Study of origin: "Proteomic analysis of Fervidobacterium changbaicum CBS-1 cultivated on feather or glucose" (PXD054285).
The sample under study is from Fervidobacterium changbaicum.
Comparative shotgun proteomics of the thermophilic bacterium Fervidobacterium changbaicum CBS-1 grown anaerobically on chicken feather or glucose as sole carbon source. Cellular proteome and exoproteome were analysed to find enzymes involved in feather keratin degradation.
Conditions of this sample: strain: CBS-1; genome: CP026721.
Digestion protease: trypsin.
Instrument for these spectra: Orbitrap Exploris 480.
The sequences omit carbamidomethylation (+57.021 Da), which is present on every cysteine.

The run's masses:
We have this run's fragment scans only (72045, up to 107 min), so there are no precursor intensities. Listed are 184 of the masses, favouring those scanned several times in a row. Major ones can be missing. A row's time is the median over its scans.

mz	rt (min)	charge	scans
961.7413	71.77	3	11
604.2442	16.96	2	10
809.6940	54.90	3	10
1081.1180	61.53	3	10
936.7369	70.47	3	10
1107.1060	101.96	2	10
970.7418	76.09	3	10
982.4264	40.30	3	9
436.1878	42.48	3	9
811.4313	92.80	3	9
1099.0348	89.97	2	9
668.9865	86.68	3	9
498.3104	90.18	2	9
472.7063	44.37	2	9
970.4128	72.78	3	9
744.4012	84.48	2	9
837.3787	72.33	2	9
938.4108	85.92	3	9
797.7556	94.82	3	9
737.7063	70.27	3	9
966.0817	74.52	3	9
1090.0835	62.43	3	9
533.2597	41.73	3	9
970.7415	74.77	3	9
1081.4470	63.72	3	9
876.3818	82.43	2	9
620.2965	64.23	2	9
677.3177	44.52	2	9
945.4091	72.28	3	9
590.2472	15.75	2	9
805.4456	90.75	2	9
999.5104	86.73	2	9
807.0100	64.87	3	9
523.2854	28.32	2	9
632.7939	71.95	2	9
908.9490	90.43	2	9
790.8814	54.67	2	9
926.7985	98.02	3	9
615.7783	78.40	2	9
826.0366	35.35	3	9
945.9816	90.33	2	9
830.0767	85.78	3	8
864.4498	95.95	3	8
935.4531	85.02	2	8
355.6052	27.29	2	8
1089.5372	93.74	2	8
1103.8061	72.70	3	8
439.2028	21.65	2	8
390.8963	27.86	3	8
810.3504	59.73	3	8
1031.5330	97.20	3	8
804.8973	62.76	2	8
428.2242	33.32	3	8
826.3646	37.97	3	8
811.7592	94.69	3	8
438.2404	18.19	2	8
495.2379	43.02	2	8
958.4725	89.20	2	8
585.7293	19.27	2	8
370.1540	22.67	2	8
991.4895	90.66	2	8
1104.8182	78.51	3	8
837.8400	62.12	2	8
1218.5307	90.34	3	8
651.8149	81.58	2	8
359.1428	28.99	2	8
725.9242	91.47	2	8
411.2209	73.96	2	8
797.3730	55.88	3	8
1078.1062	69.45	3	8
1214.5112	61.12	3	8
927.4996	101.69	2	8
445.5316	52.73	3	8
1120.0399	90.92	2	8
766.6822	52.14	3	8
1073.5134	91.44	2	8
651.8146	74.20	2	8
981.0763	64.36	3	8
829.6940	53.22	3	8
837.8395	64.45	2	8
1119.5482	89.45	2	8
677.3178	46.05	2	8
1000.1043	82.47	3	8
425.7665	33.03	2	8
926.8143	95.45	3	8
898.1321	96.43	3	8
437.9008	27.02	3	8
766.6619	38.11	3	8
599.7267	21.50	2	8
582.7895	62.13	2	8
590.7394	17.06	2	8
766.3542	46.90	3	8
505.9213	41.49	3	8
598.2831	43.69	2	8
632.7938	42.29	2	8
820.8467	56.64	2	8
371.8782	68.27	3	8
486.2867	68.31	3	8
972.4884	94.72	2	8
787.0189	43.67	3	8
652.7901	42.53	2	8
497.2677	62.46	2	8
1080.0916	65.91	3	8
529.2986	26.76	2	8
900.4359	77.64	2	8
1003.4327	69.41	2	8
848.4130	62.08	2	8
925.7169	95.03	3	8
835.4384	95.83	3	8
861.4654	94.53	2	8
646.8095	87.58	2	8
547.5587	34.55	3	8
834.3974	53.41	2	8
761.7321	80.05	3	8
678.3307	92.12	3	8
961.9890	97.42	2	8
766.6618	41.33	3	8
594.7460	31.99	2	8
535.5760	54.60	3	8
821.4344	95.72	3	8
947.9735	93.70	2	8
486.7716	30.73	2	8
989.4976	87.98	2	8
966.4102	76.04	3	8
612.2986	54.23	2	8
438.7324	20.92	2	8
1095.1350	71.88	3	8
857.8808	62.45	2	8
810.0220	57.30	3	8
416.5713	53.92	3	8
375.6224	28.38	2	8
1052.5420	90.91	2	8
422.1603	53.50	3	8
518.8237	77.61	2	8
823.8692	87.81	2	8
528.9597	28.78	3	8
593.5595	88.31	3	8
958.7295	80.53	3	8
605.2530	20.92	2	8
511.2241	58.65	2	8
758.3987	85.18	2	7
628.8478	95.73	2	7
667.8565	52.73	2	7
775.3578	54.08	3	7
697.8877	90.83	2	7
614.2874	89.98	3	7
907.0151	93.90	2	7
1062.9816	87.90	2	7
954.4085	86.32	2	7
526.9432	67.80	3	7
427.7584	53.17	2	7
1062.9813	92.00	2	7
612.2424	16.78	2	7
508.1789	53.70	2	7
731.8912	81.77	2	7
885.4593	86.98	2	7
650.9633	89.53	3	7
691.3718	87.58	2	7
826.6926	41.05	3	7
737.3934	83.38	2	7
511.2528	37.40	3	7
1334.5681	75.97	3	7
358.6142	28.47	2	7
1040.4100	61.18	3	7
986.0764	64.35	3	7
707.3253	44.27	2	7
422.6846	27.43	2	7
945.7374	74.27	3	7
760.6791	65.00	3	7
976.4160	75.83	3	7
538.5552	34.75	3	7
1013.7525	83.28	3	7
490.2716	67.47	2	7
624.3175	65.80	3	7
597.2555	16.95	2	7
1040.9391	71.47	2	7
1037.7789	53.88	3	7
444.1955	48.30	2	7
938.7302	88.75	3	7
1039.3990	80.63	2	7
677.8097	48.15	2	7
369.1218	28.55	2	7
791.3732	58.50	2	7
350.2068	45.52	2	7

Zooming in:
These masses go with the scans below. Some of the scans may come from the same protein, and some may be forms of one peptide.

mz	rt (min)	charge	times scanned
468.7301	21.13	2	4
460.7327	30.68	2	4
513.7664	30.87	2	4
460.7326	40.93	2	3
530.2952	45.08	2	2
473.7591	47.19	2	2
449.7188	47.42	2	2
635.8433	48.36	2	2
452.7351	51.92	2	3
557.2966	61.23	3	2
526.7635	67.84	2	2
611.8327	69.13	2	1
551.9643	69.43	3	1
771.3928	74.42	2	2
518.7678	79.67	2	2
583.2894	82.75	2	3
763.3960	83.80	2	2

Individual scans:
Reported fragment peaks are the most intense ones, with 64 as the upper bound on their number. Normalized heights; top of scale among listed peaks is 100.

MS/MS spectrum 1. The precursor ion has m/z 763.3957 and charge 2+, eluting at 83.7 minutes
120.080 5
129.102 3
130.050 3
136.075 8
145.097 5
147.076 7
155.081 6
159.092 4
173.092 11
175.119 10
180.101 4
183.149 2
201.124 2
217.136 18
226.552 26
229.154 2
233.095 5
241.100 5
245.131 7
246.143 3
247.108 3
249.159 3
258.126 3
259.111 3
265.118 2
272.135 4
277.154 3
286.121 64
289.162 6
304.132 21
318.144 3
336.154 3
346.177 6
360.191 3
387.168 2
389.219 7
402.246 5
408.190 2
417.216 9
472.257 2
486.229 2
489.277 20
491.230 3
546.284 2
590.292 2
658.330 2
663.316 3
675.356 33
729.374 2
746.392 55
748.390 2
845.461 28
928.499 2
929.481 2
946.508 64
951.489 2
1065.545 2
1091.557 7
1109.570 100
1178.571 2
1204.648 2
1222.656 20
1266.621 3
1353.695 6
Suggested sequence: ATMIYTVAWSINR [99%]
Protein: ABC transporter substrate-binding protein (CBS1_05495, A0ABX5QRX1)
Ion assignments: y1 at 175.12, y2 at 289.16, y3 at 402.25, y4 at 489.28, y5 at 675.36, y6 at 746.39, y7 at 845.46, y8 at 946.51, y9 at 1109.57, y10 at 1222.66, y11 at 1353.70, b2 at 173.09, b3 at 304.13, b4 at 417.22, y2-NH3 at 272.14, y5-NH3 at 658.33, y8-H2O at 928.50, y8-NH3 at 929.48, y9-H2O at 1091.56, y9-H2O^2+ at 546.28, y10-H2O at 1204.65, b2-H2O at 155.08, b3-H2O at 286.12, b6-H2O at 663.32, a2 at 145.10, a4 at 389.22, TV internal at 201.12, MI-CO internal at 217.14, TM internal at 233.10, MI internal at 245.13, YT-H2O internal at 247.11, IY-CO internal at 249.16, YT internal at 265.12, IY internal at 277.15, TMI internal at 346.18, Imm-Y at 136.08, Imm-W at 159.09

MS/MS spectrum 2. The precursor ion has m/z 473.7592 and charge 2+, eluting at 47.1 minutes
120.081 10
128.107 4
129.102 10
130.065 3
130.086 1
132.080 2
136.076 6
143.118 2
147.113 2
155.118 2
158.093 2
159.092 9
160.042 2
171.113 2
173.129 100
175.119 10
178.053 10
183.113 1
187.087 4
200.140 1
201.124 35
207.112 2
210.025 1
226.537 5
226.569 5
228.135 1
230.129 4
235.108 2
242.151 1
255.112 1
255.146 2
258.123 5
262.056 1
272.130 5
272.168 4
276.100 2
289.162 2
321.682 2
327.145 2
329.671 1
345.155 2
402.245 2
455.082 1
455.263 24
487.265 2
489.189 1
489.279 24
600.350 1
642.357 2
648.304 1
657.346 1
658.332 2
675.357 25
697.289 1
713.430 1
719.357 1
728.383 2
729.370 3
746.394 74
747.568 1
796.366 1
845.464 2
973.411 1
Relative to scan 1, this peptide measures about 579.27 Da lighter. The peaks in common include scan 1's y1, y2, y3, y4, y5, y6 and y7.
Suggested sequence: TVAWSINR [99%]
Protein: ABC transporter substrate-binding protein (CBS1_05495, A0ABX5QRX1)
Ion assignments: y1 at 175.12, y2 at 289.16, y3 at 402.25, y4 at 489.28, y5 at 675.36, y6 at 746.39, y7 at 845.46, b2 at 201.12, y1-NH3 at 158.09, y5-H2O at 657.35, y5-NH3 at 658.33, y5-NH3^2+ at 329.67, y6-H2O at 728.38, y6-NH3 at 729.37, b2-H2O at 183.11, a2 at 173.13, VA-CO internal at 143.12, VA internal at 171.11, IN-CO internal at 200.14, IN internal at 228.14, AW-CO internal at 230.13, AW internal at 258.12, AWS-H2O internal at 327.15, AWS internal at 345.16, Imm-W at 159.09

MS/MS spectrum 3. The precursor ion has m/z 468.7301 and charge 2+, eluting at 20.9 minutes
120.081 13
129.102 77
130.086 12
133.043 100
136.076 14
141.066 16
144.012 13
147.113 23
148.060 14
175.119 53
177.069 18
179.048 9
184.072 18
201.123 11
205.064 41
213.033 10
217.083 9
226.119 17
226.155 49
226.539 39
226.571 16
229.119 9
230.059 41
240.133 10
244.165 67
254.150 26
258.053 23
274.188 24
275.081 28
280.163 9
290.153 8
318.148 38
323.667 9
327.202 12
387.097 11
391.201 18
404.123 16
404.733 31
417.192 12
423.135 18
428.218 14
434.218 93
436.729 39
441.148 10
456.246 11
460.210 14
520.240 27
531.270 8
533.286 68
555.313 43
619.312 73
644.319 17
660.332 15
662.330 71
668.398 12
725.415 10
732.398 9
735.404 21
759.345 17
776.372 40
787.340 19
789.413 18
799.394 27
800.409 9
Suggested sequence: M(ox)GIVEM(ox)PK [99%]
Protein: ABC transporter substrate-binding protein (CBS1_05495, A0ABX5QRX1)
Ion assignments: y1 at 147.11, y2 at 244.17, y3 at 391.20, y4 at 520.24, y5 at 619.31, y6 at 732.40, y7 at 789.41, b2 at 205.06, b3 at 318.15, y1-H2O at 129.10, y1-NH3 at 130.09, y2-H2O at 226.16, y3-CH4SO at 327.20, y4-CH4SO at 456.25, y5-CH4SO at 555.31, y6-CH4SO at 668.40, y7-CH4SO at 725.42, b2-CH4SO at 141.07, b3-CH4SO at 254.15, a2 at 177.07, a3 at 290.15, p-CH4SO^2+ at 436.73

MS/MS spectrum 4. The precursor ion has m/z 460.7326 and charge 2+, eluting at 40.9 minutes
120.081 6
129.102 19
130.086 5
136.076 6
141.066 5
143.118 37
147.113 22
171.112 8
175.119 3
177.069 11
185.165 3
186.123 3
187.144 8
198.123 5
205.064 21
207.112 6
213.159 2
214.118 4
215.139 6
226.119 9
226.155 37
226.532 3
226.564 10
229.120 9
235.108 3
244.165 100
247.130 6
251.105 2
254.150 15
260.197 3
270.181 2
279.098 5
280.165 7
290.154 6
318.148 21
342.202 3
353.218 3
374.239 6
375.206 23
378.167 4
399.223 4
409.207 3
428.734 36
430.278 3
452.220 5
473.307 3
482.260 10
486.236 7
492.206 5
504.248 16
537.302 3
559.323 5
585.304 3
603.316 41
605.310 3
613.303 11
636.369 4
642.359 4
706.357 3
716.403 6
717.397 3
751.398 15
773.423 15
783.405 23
Compared with scan 3, this peptide measures about 16.00 Da lighter. Shared peaks include scan 3's b2, b3, y1 and y2. Moved by the same mass: scan 3's y3 to 375.21, y4 to 504.25, y5 to 603.32, y6 to 716.40, y7 to 773.42.
Suggested sequence: M(ox)GIVEMPK [99%]
Protein: ABC transporter substrate-binding protein (CBS1_05495, A0ABX5QRX1)
Ion assignments: y1 at 147.11, y2 at 244.17, y3 at 375.21, y4 at 504.25, y5 at 603.32, y6 at 716.40, y7 at 773.42, b2 at 205.06, b3 at 318.15, y1-H2O at 129.10, y1-NH3 at 130.09, y2-H2O at 226.16, y4-H2O at 486.24, y5-H2O at 585.30, b2-CH4SO at 141.07, b3-CH4SO at 254.15, b4-CH4SO at 353.22, b5-CH4SO at 482.26, b6-CH4SO at 613.30, a2 at 177.07, a3 at 290.15, p-CH4SO^2+ at 428.73, p-NH3^2+ at 452.22, GI-CO internal at 143.12, GI internal at 171.11, IV-CO internal at 185.17, IV internal at 213.16, VE internal at 229.12, GIV internal at 270.18, IVE internal at 342.20, GIVE internal at 399.22

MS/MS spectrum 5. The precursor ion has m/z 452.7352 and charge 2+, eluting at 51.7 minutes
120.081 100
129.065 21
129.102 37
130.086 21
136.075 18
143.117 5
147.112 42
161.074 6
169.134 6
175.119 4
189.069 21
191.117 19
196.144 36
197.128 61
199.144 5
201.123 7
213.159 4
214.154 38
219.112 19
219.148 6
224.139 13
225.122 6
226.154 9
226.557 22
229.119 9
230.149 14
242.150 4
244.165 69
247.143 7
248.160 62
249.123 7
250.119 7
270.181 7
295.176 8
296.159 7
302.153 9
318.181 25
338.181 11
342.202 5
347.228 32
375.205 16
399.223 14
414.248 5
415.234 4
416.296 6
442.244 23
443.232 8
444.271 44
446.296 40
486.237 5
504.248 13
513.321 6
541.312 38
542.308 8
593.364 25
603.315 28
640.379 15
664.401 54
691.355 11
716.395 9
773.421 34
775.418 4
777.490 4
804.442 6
Compared with scan 4, the neutral mass is about 15.99 Da lighter. Shared peaks include scan 4's y1, y2, y3, y4, y5, y6 and y7. Moved by the same mass: scan 4's b2 to 189.07, b3 to 302.15.
Suggested sequence: MGIVEMPK [99%]
Protein: ABC transporter substrate-binding protein (CBS1_05495, A0ABX5QRX1)
Ion assignments: y1 at 147.11, y2 at 244.17, y3 at 375.21, y4 at 504.25, y5 at 603.32, y6 at 716.40, y7 at 773.42, b2 at 189.07, b3 at 302.15, y1-H2O at 129.10, y1-NH3 at 130.09, y2-H2O at 226.15, y4-H2O at 486.24, a2 at 161.07, GIV internal at 270.18, IVE internal at 342.20, GIVE internal at 399.22

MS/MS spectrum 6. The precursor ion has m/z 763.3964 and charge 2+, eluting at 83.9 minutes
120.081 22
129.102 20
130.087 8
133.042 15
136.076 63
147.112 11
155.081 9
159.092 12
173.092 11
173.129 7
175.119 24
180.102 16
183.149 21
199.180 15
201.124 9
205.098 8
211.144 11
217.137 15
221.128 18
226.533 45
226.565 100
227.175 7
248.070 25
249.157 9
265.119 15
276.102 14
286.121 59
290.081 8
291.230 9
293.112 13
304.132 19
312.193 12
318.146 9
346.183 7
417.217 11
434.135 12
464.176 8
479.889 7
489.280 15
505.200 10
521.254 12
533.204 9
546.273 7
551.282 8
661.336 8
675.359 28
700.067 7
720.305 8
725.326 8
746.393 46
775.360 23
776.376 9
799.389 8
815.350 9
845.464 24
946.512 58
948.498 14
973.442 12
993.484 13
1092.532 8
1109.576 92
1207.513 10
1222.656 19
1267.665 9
The same precursor as scan 1 and at about the same time. Recurring here: that scan's y1, y4, y5, y6, y7, y8, y9 and y10.
Suggested sequence: ATMIYTVAWSINR [99%]
Protein: ABC transporter substrate-binding protein (CBS1_05495, A0ABX5QRX1)
Ion assignments: y1 at 175.12, y4 at 489.28, y5 at 675.36, y6 at 746.39, y7 at 845.46, y8 at 946.51, y9 at 1109.58, y10 at 1222.66, b2 at 173.09, b3 at 304.13, b4 at 417.22, b2-H2O at 155.08, b3-H2O at 286.12, TV-CO internal at 173.13, TV internal at 201.12, YT internal at 265.12, Imm-Y at 136.08, Imm-W at 159.09

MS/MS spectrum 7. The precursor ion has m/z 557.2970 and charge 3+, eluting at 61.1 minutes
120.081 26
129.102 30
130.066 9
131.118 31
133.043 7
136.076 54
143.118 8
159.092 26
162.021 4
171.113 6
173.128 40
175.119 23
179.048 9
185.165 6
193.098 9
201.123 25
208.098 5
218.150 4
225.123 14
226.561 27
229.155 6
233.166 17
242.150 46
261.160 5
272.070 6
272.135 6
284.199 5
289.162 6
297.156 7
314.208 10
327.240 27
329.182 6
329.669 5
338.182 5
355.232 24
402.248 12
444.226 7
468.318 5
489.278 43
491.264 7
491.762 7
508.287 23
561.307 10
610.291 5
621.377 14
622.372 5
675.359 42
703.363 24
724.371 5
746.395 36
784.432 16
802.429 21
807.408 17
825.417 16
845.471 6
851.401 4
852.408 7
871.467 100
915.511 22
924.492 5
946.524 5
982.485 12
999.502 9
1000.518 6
Compared with scan 6, the neutral mass is about 144.09 Da heavier. Recurring here: scan 6's y1, y4, y5, y6, y7 and y8. Shifted by that mass: scan 6's b4 to 561.31 (b5 here).
Suggested sequence: KATM(ox)IYTVAWSINR [99%]
Protein: ABC transporter substrate-binding protein (CBS1_05495, A0ABX5QRX1)
Ion assignments: y1 at 175.12, y2 at 289.16, y3 at 402.25, y4 at 489.28, y5 at 675.36, y5^2+ at 338.18, y6 at 746.40, y7 at 845.47, y8 at 946.52, b5 at 561.31, b6 at 724.37, b7 at 825.42, b8 at 924.49, y2-NH3 at 272.14, y5-H2O^2+ at 329.18, y5-NH3^2+ at 329.67, b7-H2O at 807.41, VAWS internal at 444.23, Imm-Y at 136.08, Imm-W at 159.09

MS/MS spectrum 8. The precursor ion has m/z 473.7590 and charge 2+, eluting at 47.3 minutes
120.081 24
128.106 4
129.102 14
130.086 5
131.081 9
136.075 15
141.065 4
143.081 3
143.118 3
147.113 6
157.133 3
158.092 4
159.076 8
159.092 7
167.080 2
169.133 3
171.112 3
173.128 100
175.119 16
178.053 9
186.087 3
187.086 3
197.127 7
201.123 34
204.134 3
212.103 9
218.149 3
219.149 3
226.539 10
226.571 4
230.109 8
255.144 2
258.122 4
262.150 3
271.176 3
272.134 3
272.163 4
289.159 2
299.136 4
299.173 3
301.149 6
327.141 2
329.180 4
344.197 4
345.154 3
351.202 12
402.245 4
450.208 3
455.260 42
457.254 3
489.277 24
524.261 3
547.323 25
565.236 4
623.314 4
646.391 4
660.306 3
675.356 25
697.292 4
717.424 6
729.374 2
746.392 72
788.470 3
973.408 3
The same precursor as scan 2 and at about the same time. The peaks in common include that scan's b2, y1, y2, y3, y4, y5 and y6.
Suggested sequence: TVAWSINR [99%]
Protein: ABC transporter substrate-binding protein (CBS1_05495, A0ABX5QRX1)
Ion assignments: y1 at 175.12, y2 at 289.16, y3 at 402.25, y4 at 489.28, y5 at 675.36, y6 at 746.39, b2 at 201.12, b3 at 272.16, y1-NH3 at 158.09, y2-NH3 at 272.13, y5-H2O^2+ at 329.18, a2 at 173.13, VA-CO internal at 143.12, VA internal at 171.11, AW internal at 258.12, AWS internal at 345.15, Imm-W at 159.09

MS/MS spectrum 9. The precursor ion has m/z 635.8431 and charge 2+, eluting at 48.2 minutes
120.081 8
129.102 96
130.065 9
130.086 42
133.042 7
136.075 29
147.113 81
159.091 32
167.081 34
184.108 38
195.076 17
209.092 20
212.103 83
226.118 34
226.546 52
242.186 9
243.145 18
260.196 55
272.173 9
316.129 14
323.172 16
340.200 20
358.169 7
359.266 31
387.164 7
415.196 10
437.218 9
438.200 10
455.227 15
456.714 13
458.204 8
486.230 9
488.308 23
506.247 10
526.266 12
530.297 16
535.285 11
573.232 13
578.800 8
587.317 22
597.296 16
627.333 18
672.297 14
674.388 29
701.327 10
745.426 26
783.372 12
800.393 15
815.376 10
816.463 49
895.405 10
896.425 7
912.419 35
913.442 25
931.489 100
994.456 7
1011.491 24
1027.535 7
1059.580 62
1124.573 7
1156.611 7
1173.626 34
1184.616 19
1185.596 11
Suggested sequence: PNKDAAWEVLK [99%]
Protein: ABC transporter substrate-binding protein (CBS1_05495, A0ABX5QRX1)
Ion assignments: y1 at 147.11, y2 at 260.20, y3 at 359.27, y4 at 488.31, y5 at 674.39, y6 at 745.43, y7 at 816.46, y8 at 931.49, y9 at 1059.58, y9^2+ at 530.30, y10 at 1173.63, y10^2+ at 587.32, b2 at 212.10, b3 at 340.20, b4 at 455.23, b5 at 526.27, b6 at 597.30, b7 at 783.37, b8 at 912.42, b8^2+ at 456.71, b9 at 1011.49, b9^2+ at 506.25, b10 at 1124.57, y1-H2O at 129.10, y1-NH3 at 130.09, y2-H2O at 242.19, y10-NH3 at 1156.61, y10-NH3^2+ at 578.80, b2-NH3 at 195.08, b3-NH3 at 323.17, b4-H2O at 437.22, b4-NH3 at 438.20, b8-NH3 at 895.41, b9-NH3 at 994.46, a2 at 184.11, p-NH3^2+ at 627.33, NK internal at 243.15, WE internal at 316.13, NKD internal at 358.17, AWE internal at 387.16, WEV internal at 415.20, AAWE internal at 458.20, Imm-W at 159.09

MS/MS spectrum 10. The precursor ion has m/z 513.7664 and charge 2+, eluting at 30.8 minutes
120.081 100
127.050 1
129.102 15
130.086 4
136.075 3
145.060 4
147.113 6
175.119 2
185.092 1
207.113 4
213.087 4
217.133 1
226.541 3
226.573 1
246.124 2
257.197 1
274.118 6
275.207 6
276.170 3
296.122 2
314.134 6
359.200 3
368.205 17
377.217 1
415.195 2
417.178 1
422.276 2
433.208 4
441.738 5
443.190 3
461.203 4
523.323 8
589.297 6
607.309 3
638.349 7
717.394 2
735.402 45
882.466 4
Suggested sequence: GSFPDTFKK [99%]
Protein: ABC transporter substrate-binding protein (CBS1_05495, A0ABX5QRX1)
Ion assignments: y1 at 147.11, y2 at 275.21, y3 at 422.28, y4 at 523.32, y5 at 638.35, y6 at 735.40, y6^2+ at 368.21, y7 at 882.47, y7^2+ at 441.74, b2 at 145.06, y1-H2O at 129.10, y1-NH3 at 130.09, y2-H2O at 257.20, y6-H2O at 717.39, y6-H2O^2+ at 359.20, b2-H2O at 127.05, b3-H2O at 274.12, PD-CO internal at 185.09, PD internal at 213.09, FK internal at 276.17, PDT-H2O internal at 296.12, PDT internal at 314.13, TFK internal at 377.22, FPDT internal at 461.20, PDTFK internal at 589.30, Imm-F at 120.08

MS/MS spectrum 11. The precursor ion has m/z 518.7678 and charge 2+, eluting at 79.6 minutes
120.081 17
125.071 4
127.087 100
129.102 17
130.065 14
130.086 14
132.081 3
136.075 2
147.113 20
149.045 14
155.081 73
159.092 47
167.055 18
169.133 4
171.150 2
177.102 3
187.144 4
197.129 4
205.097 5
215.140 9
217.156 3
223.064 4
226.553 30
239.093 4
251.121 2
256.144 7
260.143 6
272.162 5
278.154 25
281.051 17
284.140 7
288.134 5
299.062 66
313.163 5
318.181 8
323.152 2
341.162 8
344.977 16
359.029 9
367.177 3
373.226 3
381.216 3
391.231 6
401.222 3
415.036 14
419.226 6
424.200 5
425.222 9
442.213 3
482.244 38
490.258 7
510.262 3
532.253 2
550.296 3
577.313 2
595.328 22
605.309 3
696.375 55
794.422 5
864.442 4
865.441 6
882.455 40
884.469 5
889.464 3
Suggested sequence: GPWTIGFMK [99%]
Protein: ABC transporter substrate-binding protein (CBS1_05495, A0ABX5QRX1)
Ion assignments: y1 at 147.11, y2 at 278.15, y3 at 425.22, y4 at 482.24, y5 at 595.33, y6 at 696.38, y7 at 882.46, y8^2+ at 490.26, b2 at 155.08, b3 at 341.16, b4 at 442.21, y1-H2O at 129.10, y1-NH3 at 130.09, y2-H2O at 260.14, y7-H2O at 864.44, b3-H2O at 323.15, b4-H2O at 424.20, a2 at 127.09, a3 at 313.16, GF-CO internal at 177.10, TI-CO internal at 187.14, TI-H2O internal at 197.13, GF internal at 205.10, TI internal at 215.14, PW-CO internal at 256.14, TIG internal at 272.16, PW internal at 284.14, WT internal at 288.13, IGF internal at 318.18, WTI internal at 401.22, TIGF internal at 419.23, Imm-F at 120.08, Imm-W at 159.09

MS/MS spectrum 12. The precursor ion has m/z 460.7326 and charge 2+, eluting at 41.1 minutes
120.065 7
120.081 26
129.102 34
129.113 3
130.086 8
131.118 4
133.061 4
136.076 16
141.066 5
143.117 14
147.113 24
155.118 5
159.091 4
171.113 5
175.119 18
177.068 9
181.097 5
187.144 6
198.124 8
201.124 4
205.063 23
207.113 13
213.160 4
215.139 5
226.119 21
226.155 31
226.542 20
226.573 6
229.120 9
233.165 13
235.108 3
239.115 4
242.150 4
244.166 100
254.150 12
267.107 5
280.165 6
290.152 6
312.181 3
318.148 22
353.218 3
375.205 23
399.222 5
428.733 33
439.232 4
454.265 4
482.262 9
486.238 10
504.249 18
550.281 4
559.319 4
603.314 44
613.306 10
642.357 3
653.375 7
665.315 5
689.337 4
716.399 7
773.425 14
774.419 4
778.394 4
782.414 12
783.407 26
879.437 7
The same precursor as scan 4 and at about the same time. Recurring here: that scan's b3, y1, y2, y3, y4, y5, y6 and y7.
Suggested sequence: M(ox)GIVEMPK [99%]
Protein: ABC transporter substrate-binding protein (CBS1_05495, A0ABX5QRX1)
Ion assignments: y1 at 147.11, y2 at 244.17, y3 at 375.21, y4 at 504.25, y5 at 603.31, y6 at 716.40, y7 at 773.43, b2 at 205.06, b3 at 318.15, y1-H2O at 129.10, y1-NH3 at 130.09, y2-H2O at 226.16, y4-H2O at 486.24, b2-CH4SO at 141.07, b3-CH4SO at 254.15, b4-CH4SO at 353.22, b5-CH4SO at 482.26, a2 at 177.07, a3 at 290.15, p-CH4SO^2+ at 428.73, GIVE internal at 399.22

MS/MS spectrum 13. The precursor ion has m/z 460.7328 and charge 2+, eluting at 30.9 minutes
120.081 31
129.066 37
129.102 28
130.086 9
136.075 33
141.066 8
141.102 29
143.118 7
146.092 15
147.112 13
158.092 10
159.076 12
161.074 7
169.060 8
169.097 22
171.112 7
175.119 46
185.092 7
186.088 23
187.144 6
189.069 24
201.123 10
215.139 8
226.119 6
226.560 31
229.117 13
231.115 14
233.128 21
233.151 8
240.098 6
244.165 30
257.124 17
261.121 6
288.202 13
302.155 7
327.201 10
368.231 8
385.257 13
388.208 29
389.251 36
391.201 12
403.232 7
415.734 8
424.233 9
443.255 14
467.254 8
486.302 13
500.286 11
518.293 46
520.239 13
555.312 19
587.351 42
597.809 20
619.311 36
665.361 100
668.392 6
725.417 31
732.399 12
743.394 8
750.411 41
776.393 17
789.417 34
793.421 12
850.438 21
Relative to scan 3, the neutral mass is about 15.99 Da lighter. Shared peaks include that scan's y1, y2, y3, y4, y5, y6 and y7. Shifted by that mass: scan 3's b2 to 189.07, b3 to 302.16.
Suggested sequence: MGIVEM(ox)PK [99%]
Protein: ABC transporter substrate-binding protein (CBS1_05495, A0ABX5QRX1)
Ion assignments: y1 at 147.11, y2 at 244.17, y3 at 391.20, y4 at 520.24, y5 at 619.31, y6 at 732.40, y7 at 789.42, b2 at 189.07, b3 at 302.16, y1-H2O at 129.10, y1-NH3 at 130.09, y3-CH4SO at 327.20, y5-CH4SO at 555.31, y6-CH4SO at 668.39, y7-CH4SO at 725.42, a2 at 161.07
Probably co-isolated: AGQFETIR, charge 2, m/z 461.24; its peaks: b2 at 129.07, y1 at 175.12, b3 at 257.12, y2 at 288.20, y3 at 389.25, y4 at 518.29, y5 at 665.36, y6 at 793.42, y7 at 850.44

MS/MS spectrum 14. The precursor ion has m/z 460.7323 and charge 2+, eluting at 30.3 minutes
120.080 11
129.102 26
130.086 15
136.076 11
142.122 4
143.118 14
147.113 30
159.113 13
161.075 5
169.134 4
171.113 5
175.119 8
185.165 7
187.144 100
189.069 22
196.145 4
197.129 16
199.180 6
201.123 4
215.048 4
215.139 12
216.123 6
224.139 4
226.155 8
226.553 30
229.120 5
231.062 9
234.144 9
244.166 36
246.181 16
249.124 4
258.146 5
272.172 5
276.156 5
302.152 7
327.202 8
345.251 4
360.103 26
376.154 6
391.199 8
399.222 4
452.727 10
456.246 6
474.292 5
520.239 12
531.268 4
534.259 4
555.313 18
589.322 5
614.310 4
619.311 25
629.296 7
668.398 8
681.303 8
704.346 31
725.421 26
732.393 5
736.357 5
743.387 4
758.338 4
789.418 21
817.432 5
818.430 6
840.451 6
The same precursor as scan 13. The peaks in common include scan 13's b3, y1, y2, y3, y4, y5, y6 and y7.
Suggested sequence: MGIVEM(ox)PK [99%]
Protein: ABC transporter substrate-binding protein (CBS1_05495, A0ABX5QRX1)
Ion assignments: y1 at 147.11, y2 at 244.17, y3 at 391.20, y4 at 520.24, y5 at 619.31, y6 at 732.39, y7 at 789.42, b2 at 189.07, b3 at 302.15, y1-H2O at 129.10, y1-NH3 at 130.09, y2-H2O at 226.16, y3-CH4SO at 327.20, y4-CH4SO at 456.25, y5-CH4SO at 555.31, y6-CH4SO at 668.40, y7-CH4SO at 725.42, a2 at 161.08, VEM(ox) internal at 376.15, GIVE internal at 399.22

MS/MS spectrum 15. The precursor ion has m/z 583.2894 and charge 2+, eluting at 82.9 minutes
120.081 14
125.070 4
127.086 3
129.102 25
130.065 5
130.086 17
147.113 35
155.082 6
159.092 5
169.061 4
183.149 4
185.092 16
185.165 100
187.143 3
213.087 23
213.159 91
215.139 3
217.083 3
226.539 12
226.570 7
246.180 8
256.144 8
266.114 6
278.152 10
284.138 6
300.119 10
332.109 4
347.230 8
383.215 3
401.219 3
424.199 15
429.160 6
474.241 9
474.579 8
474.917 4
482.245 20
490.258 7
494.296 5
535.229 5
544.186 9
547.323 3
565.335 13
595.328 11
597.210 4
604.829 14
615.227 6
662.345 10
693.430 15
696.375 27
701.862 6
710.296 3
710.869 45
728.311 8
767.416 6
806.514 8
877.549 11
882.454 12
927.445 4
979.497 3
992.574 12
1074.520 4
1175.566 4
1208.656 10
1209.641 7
Relative to scan 11, this peptide measures about 129.04 Da heavier. The peaks in common include that scan's y1, y2, y4, y5, y6, y7 and y8^2+.
Suggested sequence: EGPWTIGFMK [99%]
Protein: ABC transporter substrate-binding protein (CBS1_05495, A0ABX5QRX1)
Ion assignments: y1 at 147.11, y2 at 278.15, y4 at 482.25, y5 at 595.33, y6 at 696.38, y7 at 882.45, y8 at 979.50, y8^2+ at 490.26, y1-H2O at 129.10, y1-NH3 at 130.09, b2-H2O at 169.06, b3-H2O at 266.11, WTI internal at 401.22, Imm-F at 120.08, Imm-W at 159.09

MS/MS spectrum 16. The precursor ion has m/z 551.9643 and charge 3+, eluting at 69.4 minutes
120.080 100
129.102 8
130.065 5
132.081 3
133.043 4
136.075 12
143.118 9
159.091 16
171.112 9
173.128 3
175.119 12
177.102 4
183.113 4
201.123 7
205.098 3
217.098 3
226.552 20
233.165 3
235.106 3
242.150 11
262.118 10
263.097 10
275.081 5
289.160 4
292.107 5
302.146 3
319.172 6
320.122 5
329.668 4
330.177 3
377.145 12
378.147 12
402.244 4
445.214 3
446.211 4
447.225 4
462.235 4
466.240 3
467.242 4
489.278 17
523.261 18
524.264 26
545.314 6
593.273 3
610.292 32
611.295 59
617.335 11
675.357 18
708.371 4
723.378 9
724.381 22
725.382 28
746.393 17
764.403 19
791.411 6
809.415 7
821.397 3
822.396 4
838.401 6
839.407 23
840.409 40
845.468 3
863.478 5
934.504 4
Compared with scan 7, the neutral mass is about 16.00 Da lighter. Shared peaks include scan 7's y1, y2, y3, y4, y5, y6 and y7. Shifted by that mass: that scan's b5 to 545.31, b6 to 708.37, b7 to 809.42.
Suggested sequence: KATMIYTVAWSINR [99%]
Protein: ABC transporter substrate-binding protein (CBS1_05495, A0ABX5QRX1)
Ion assignments: y1 at 175.12, y2 at 289.16, y3 at 402.24, y4 at 489.28, y5 at 675.36, y6 at 746.39, y7 at 845.47, b5 at 545.31, b6 at 708.37, b7 at 809.42, y5-NH3^2+ at 329.67, b2-NH3 at 183.11, b7-H2O at 791.41, Imm-Y at 136.08, Imm-W at 159.09

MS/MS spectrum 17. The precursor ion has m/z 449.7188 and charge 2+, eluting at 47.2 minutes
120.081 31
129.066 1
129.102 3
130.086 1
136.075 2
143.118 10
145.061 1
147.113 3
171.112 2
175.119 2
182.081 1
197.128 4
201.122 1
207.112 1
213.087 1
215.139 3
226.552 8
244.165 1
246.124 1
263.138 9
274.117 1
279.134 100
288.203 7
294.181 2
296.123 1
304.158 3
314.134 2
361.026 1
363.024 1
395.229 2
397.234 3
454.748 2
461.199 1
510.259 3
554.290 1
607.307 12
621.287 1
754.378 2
Compared with scan 10, the neutral mass is about 128.10 Da lighter. Recurring here: scan 10's b2 and y1. Shifted by that mass, divided by the ion's charge: that scan's y3 to 294.18 (y2 here), y4 to 395.23 (y3 here), y5 to 510.26 (y4 here), y6 to 607.31 (y5 here), y6^2+ to 304.16 (y5^2+ here).
Suggested sequence: GSFPDTFK [99%]
Protein: ABC transporter substrate-binding protein (CBS1_05495, A0ABX5QRX1)
Ion assignments: y1 at 147.11, y2 at 294.18, y3 at 395.23, y4 at 510.26, y5 at 607.31, y5^2+ at 304.16, y6 at 754.38, b2 at 145.06, y1-H2O at 129.10, y1-NH3 at 130.09, b3-H2O at 274.12, PDT-H2O internal at 296.12, PDT internal at 314.13, Imm-F at 120.08

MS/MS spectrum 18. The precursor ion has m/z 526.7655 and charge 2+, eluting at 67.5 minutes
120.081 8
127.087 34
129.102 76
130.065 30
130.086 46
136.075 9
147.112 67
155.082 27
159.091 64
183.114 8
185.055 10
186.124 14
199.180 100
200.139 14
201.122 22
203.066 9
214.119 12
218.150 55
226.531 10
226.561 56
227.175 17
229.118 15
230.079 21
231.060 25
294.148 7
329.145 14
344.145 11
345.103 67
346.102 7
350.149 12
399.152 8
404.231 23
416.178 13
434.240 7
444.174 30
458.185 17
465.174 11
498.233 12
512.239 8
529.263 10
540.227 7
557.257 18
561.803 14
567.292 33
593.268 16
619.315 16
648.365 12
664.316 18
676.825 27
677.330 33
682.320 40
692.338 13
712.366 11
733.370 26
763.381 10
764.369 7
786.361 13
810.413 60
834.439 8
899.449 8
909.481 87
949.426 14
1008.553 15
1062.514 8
Relative to scan 11, the neutral mass is about 16.00 Da heavier. The peaks in common include scan 11's b2 and y1. Shifted by that mass: that scan's y2 to 294.15, y4 to 498.23, y6 to 712.37.
Suggested sequence: GPWTIGFM(ox)K [75%]
Protein: ABC transporter substrate-binding protein (CBS1_05495, A0ABX5QRX1), if the peptide is right
Ion assignments: y1 at 147.11, y2 at 294.15, y4 at 498.23, y6 at 712.37, b2 at 155.08, y1-H2O at 129.10, y1-NH3 at 130.09, y4-CH4SO at 434.24, y6-CH4SO at 648.37, a2 at 127.09, Imm-F at 120.08, Imm-W at 159.09

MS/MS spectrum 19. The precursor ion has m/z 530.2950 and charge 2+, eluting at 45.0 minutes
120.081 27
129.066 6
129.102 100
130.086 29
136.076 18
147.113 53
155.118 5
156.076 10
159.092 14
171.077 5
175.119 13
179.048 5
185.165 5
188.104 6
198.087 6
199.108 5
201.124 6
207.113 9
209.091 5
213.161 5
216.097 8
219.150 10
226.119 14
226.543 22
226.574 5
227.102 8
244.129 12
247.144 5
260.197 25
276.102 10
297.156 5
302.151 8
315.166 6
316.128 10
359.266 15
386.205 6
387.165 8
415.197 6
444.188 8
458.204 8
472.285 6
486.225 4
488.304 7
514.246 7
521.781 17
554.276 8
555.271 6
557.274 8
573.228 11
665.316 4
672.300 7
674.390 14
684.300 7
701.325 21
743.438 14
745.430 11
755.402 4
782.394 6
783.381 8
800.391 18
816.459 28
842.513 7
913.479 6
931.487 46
Against scan 9, the neutral mass is about 211.10 Da lighter. Shared peaks include scan 9's y1, y2, y3, y4, y5, y6, y7 and y8. Moved by the same mass: scan 9's b4 to 244.13 (b2 here), b5 to 315.17 (b3 here), b6 to 386.21 (b4 here), b8 to 701.33 (b6 here), b9 to 800.39 (b7 here).
Suggested sequence: KDAAWEVLK [99%]
Protein: ABC transporter substrate-binding protein (CBS1_05495, A0ABX5QRX1)
Ion assignments: y1 at 147.11, y2 at 260.20, y3 at 359.27, y4 at 488.30, y5 at 674.39, y6 at 745.43, y7 at 816.46, y8 at 931.49, b2 at 244.13, b3 at 315.17, b4 at 386.21, b6 at 701.33, b7 at 800.39, b8 at 913.48, y1-H2O at 129.10, y1-NH3 at 130.09, b2-H2O at 226.12, b2-NH3 at 227.10, b3-H2O at 297.16, b5-H2O at 554.28, b6-NH3 at 684.30, p-NH3^2+ at 521.78, VL-CO internal at 185.17, VL internal at 213.16, WE internal at 316.13, AWE internal at 387.17, WEV internal at 415.20, DAAW internal at 444.19, AAWE internal at 458.20, Imm-W at 159.09

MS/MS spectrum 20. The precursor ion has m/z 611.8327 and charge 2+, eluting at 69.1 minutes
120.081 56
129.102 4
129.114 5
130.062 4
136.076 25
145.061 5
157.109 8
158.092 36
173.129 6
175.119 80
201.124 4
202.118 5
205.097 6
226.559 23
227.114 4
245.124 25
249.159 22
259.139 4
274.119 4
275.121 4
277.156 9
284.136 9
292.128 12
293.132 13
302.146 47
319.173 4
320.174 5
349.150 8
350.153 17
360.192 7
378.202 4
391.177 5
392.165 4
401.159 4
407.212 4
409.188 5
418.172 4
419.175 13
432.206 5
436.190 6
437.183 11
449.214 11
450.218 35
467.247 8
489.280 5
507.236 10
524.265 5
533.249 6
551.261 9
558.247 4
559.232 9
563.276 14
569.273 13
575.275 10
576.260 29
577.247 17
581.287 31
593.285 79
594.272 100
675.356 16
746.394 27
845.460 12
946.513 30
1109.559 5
Relative to scan 2, this peptide measures about 276.15 Da heavier. Shared peaks include scan 2's y1, y4, y5, y6 and y7.
Suggested sequence: IYTVAWSINR [99%]
Protein: ABC transporter substrate-binding protein (CBS1_05495, A0ABX5QRX1)
Ion assignments: y1 at 175.12, y4 at 489.28, y5 at 675.36, y6 at 746.39, y7 at 845.46, y8 at 946.51, y9 at 1109.56, b2 at 277.16, b3 at 378.20, y1-H2O at 157.11, y1-NH3 at 158.09, b2-H2O at 259.14, b3-H2O at 360.19, a2 at 249.16, Imm-R at 129.11, Imm-Y at 136.08

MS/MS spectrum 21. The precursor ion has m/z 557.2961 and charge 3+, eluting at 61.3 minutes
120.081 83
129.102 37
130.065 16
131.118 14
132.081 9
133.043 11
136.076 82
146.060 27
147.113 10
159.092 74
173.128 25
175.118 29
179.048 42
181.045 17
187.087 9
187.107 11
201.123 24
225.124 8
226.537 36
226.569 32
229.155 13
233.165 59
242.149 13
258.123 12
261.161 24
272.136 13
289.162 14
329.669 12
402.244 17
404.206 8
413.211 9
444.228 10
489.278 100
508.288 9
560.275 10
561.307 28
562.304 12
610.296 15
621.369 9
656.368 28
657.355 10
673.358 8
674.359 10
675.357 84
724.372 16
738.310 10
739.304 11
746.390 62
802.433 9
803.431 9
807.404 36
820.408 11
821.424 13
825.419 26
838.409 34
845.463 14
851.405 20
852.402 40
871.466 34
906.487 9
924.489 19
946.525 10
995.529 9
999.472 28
Same precursor as scan 7 and at about the same time. The peaks in common include that scan's y1, y2, y3, y4, y5, y6, y7 and y8.
Suggested sequence: KATM(ox)IYTVAWSINR [99%]
Protein: ABC transporter substrate-binding protein (CBS1_05495, A0ABX5QRX1)
Ion assignments: y1 at 175.12, y2 at 289.16, y3 at 402.24, y4 at 489.28, y5 at 675.36, y6 at 746.39, y7 at 845.46, y8 at 946.53, b5 at 561.31, b6 at 724.37, b7 at 825.42, b7^2+ at 413.21, b8 at 924.49, b9 at 995.53, y2-NH3 at 272.14, y5-H2O at 657.36, y5-NH3^2+ at 329.67, b7-H2O at 807.40, b7-H2O^2+ at 404.21, b8-H2O at 906.49, TV-CO internal at 173.13, TV internal at 201.12, AW internal at 258.12, Imm-Y at 136.08, Imm-W at 159.09

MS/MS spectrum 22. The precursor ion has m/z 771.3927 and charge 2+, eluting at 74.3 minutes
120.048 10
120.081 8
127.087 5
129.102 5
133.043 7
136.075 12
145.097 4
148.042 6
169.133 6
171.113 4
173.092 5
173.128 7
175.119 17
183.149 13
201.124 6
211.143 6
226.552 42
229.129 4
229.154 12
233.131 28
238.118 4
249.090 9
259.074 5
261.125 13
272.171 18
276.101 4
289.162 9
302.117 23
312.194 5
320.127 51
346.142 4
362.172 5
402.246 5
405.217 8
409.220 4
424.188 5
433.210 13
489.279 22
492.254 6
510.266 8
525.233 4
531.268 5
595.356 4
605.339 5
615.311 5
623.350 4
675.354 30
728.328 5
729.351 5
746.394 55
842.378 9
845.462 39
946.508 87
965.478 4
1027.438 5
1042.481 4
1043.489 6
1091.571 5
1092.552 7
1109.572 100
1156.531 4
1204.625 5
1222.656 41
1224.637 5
Compared with scan 6, this peptide measures about 15.99 Da heavier. Shared peaks include scan 6's y1, y4, y5, y6, y7, y8, y9 and y10. Shifted by that mass: that scan's b3 to 320.13, b4 to 433.21.
Suggested sequence: ATM(ox)IYTVAWSINR [99%]
Protein: ABC transporter substrate-binding protein (CBS1_05495, A0ABX5QRX1)
Ion assignments: y1 at 175.12, y2 at 289.16, y3 at 402.25, y4 at 489.28, y5 at 675.35, y6 at 746.39, y7 at 845.46, y8 at 946.51, y9 at 1109.57, y10 at 1222.66, b2 at 173.09, b3 at 320.13, b4 at 433.21, y9-H2O at 1091.57, y9-NH3 at 1092.55, b3-H2O at 302.12, a2 at 145.10, a4 at 405.22, VA internal at 171.11, TV-CO internal at 173.13, TV internal at 201.12, M(ox)I-CO internal at 233.13, TM(ox) internal at 249.09, M(ox)I internal at 261.13, TM(ox)I internal at 362.17, M(ox)IY internal at 424.19, TM(ox)IY internal at 525.23, Imm-Y at 136.08

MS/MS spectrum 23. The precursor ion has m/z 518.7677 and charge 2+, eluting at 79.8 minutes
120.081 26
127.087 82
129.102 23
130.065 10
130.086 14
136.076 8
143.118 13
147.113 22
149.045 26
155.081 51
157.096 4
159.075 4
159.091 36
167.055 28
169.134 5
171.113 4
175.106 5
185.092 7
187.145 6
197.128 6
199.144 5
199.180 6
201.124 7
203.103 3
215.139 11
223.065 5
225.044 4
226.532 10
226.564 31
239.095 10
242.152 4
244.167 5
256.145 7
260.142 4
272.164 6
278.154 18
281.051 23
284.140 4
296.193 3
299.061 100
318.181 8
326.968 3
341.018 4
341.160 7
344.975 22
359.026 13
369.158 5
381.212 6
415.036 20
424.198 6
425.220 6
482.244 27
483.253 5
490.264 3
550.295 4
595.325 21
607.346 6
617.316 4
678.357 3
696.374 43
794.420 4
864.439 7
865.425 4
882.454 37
Same precursor as scan 11 and at about the same time. The peaks in common include scan 11's y1, y2, y3, y4, y5, y6, y7 and y8^2+.
Suggested sequence: GPWTIGFMK [99%]
Protein: ABC transporter substrate-binding protein (CBS1_05495, A0ABX5QRX1)
Ion assignments: y1 at 147.11, y2 at 278.15, y3 at 425.22, y4 at 482.24, y5 at 595.33, y6 at 696.37, y7 at 882.45, y8^2+ at 490.26, b2 at 155.08, b3 at 341.16, y1-H2O at 129.10, y1-NH3 at 130.09, y2-H2O at 260.14, y6-H2O at 678.36, y7-H2O at 864.44, y7-NH3 at 865.43, b4-H2O at 424.20, a2 at 127.09, IG-CO internal at 143.12, IG internal at 171.11, TI-CO internal at 187.15, TI-H2O internal at 197.13, TI internal at 215.14, PW-CO internal at 256.15, PW internal at 284.14, IGF internal at 318.18, Imm-F at 120.08, Imm-W at 159.09

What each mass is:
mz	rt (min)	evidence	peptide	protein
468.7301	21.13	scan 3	M(ox)GIVEM(ox)PK	ABC transporter substrate-binding protein (A0ABX5QRX1)
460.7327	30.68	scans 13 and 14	MGIVEM(ox)PK	ABC transporter substrate-binding protein (A0ABX5QRX1)
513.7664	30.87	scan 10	GSFPDTFKK	ABC transporter substrate-binding protein (A0ABX5QRX1)
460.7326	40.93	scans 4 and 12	M(ox)GIVEMPK	ABC transporter substrate-binding protein (A0ABX5QRX1)
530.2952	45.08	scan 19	KDAAWEVLK	ABC transporter substrate-binding protein (A0ABX5QRX1)
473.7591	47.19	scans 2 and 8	TVAWSINR	ABC transporter substrate-binding protein (A0ABX5QRX1)
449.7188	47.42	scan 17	GSFPDTFK	ABC transporter substrate-binding protein (A0ABX5QRX1)
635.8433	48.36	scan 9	PNKDAAWEVLK	ABC transporter substrate-binding protein (A0ABX5QRX1)
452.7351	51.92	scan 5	MGIVEMPK	ABC transporter substrate-binding protein (A0ABX5QRX1)
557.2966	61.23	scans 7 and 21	KATM(ox)IYTVAWSINR	ABC transporter substrate-binding protein (A0ABX5QRX1)
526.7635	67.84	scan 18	GPWTIGFM(ox)K (uncertain)	ABC transporter substrate-binding protein (A0ABX5QRX1), if the peptide is right
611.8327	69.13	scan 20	IYTVAWSINR	ABC transporter substrate-binding protein (A0ABX5QRX1)
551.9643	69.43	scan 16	KATMIYTVAWSINR	ABC transporter substrate-binding protein (A0ABX5QRX1)
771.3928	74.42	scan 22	ATM(ox)IYTVAWSINR	ABC transporter substrate-binding protein (A0ABX5QRX1)
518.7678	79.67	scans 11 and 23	GPWTIGFMK	ABC transporter substrate-binding protein (A0ABX5QRX1)
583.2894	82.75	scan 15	EGPWTIGFMK	ABC transporter substrate-binding protein (A0ABX5QRX1)
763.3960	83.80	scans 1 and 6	ATMIYTVAWSINR	ABC transporter substrate-binding protein (A0ABX5QRX1)

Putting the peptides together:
- Scans 1, 2, 3, 4, 5, 6, 7, 8, 9, 10, 11, 12, 13, 14, 15, 16, 17, 19, 20, 21, 22 and 23: 11 peptides of ABC transporter substrate-binding protein (CBS1_05495, A0ABX5QRX1). These scans cover residues 258-284, 288-301 and 304-314 of its 406 residues. Scan 18 may belong here too.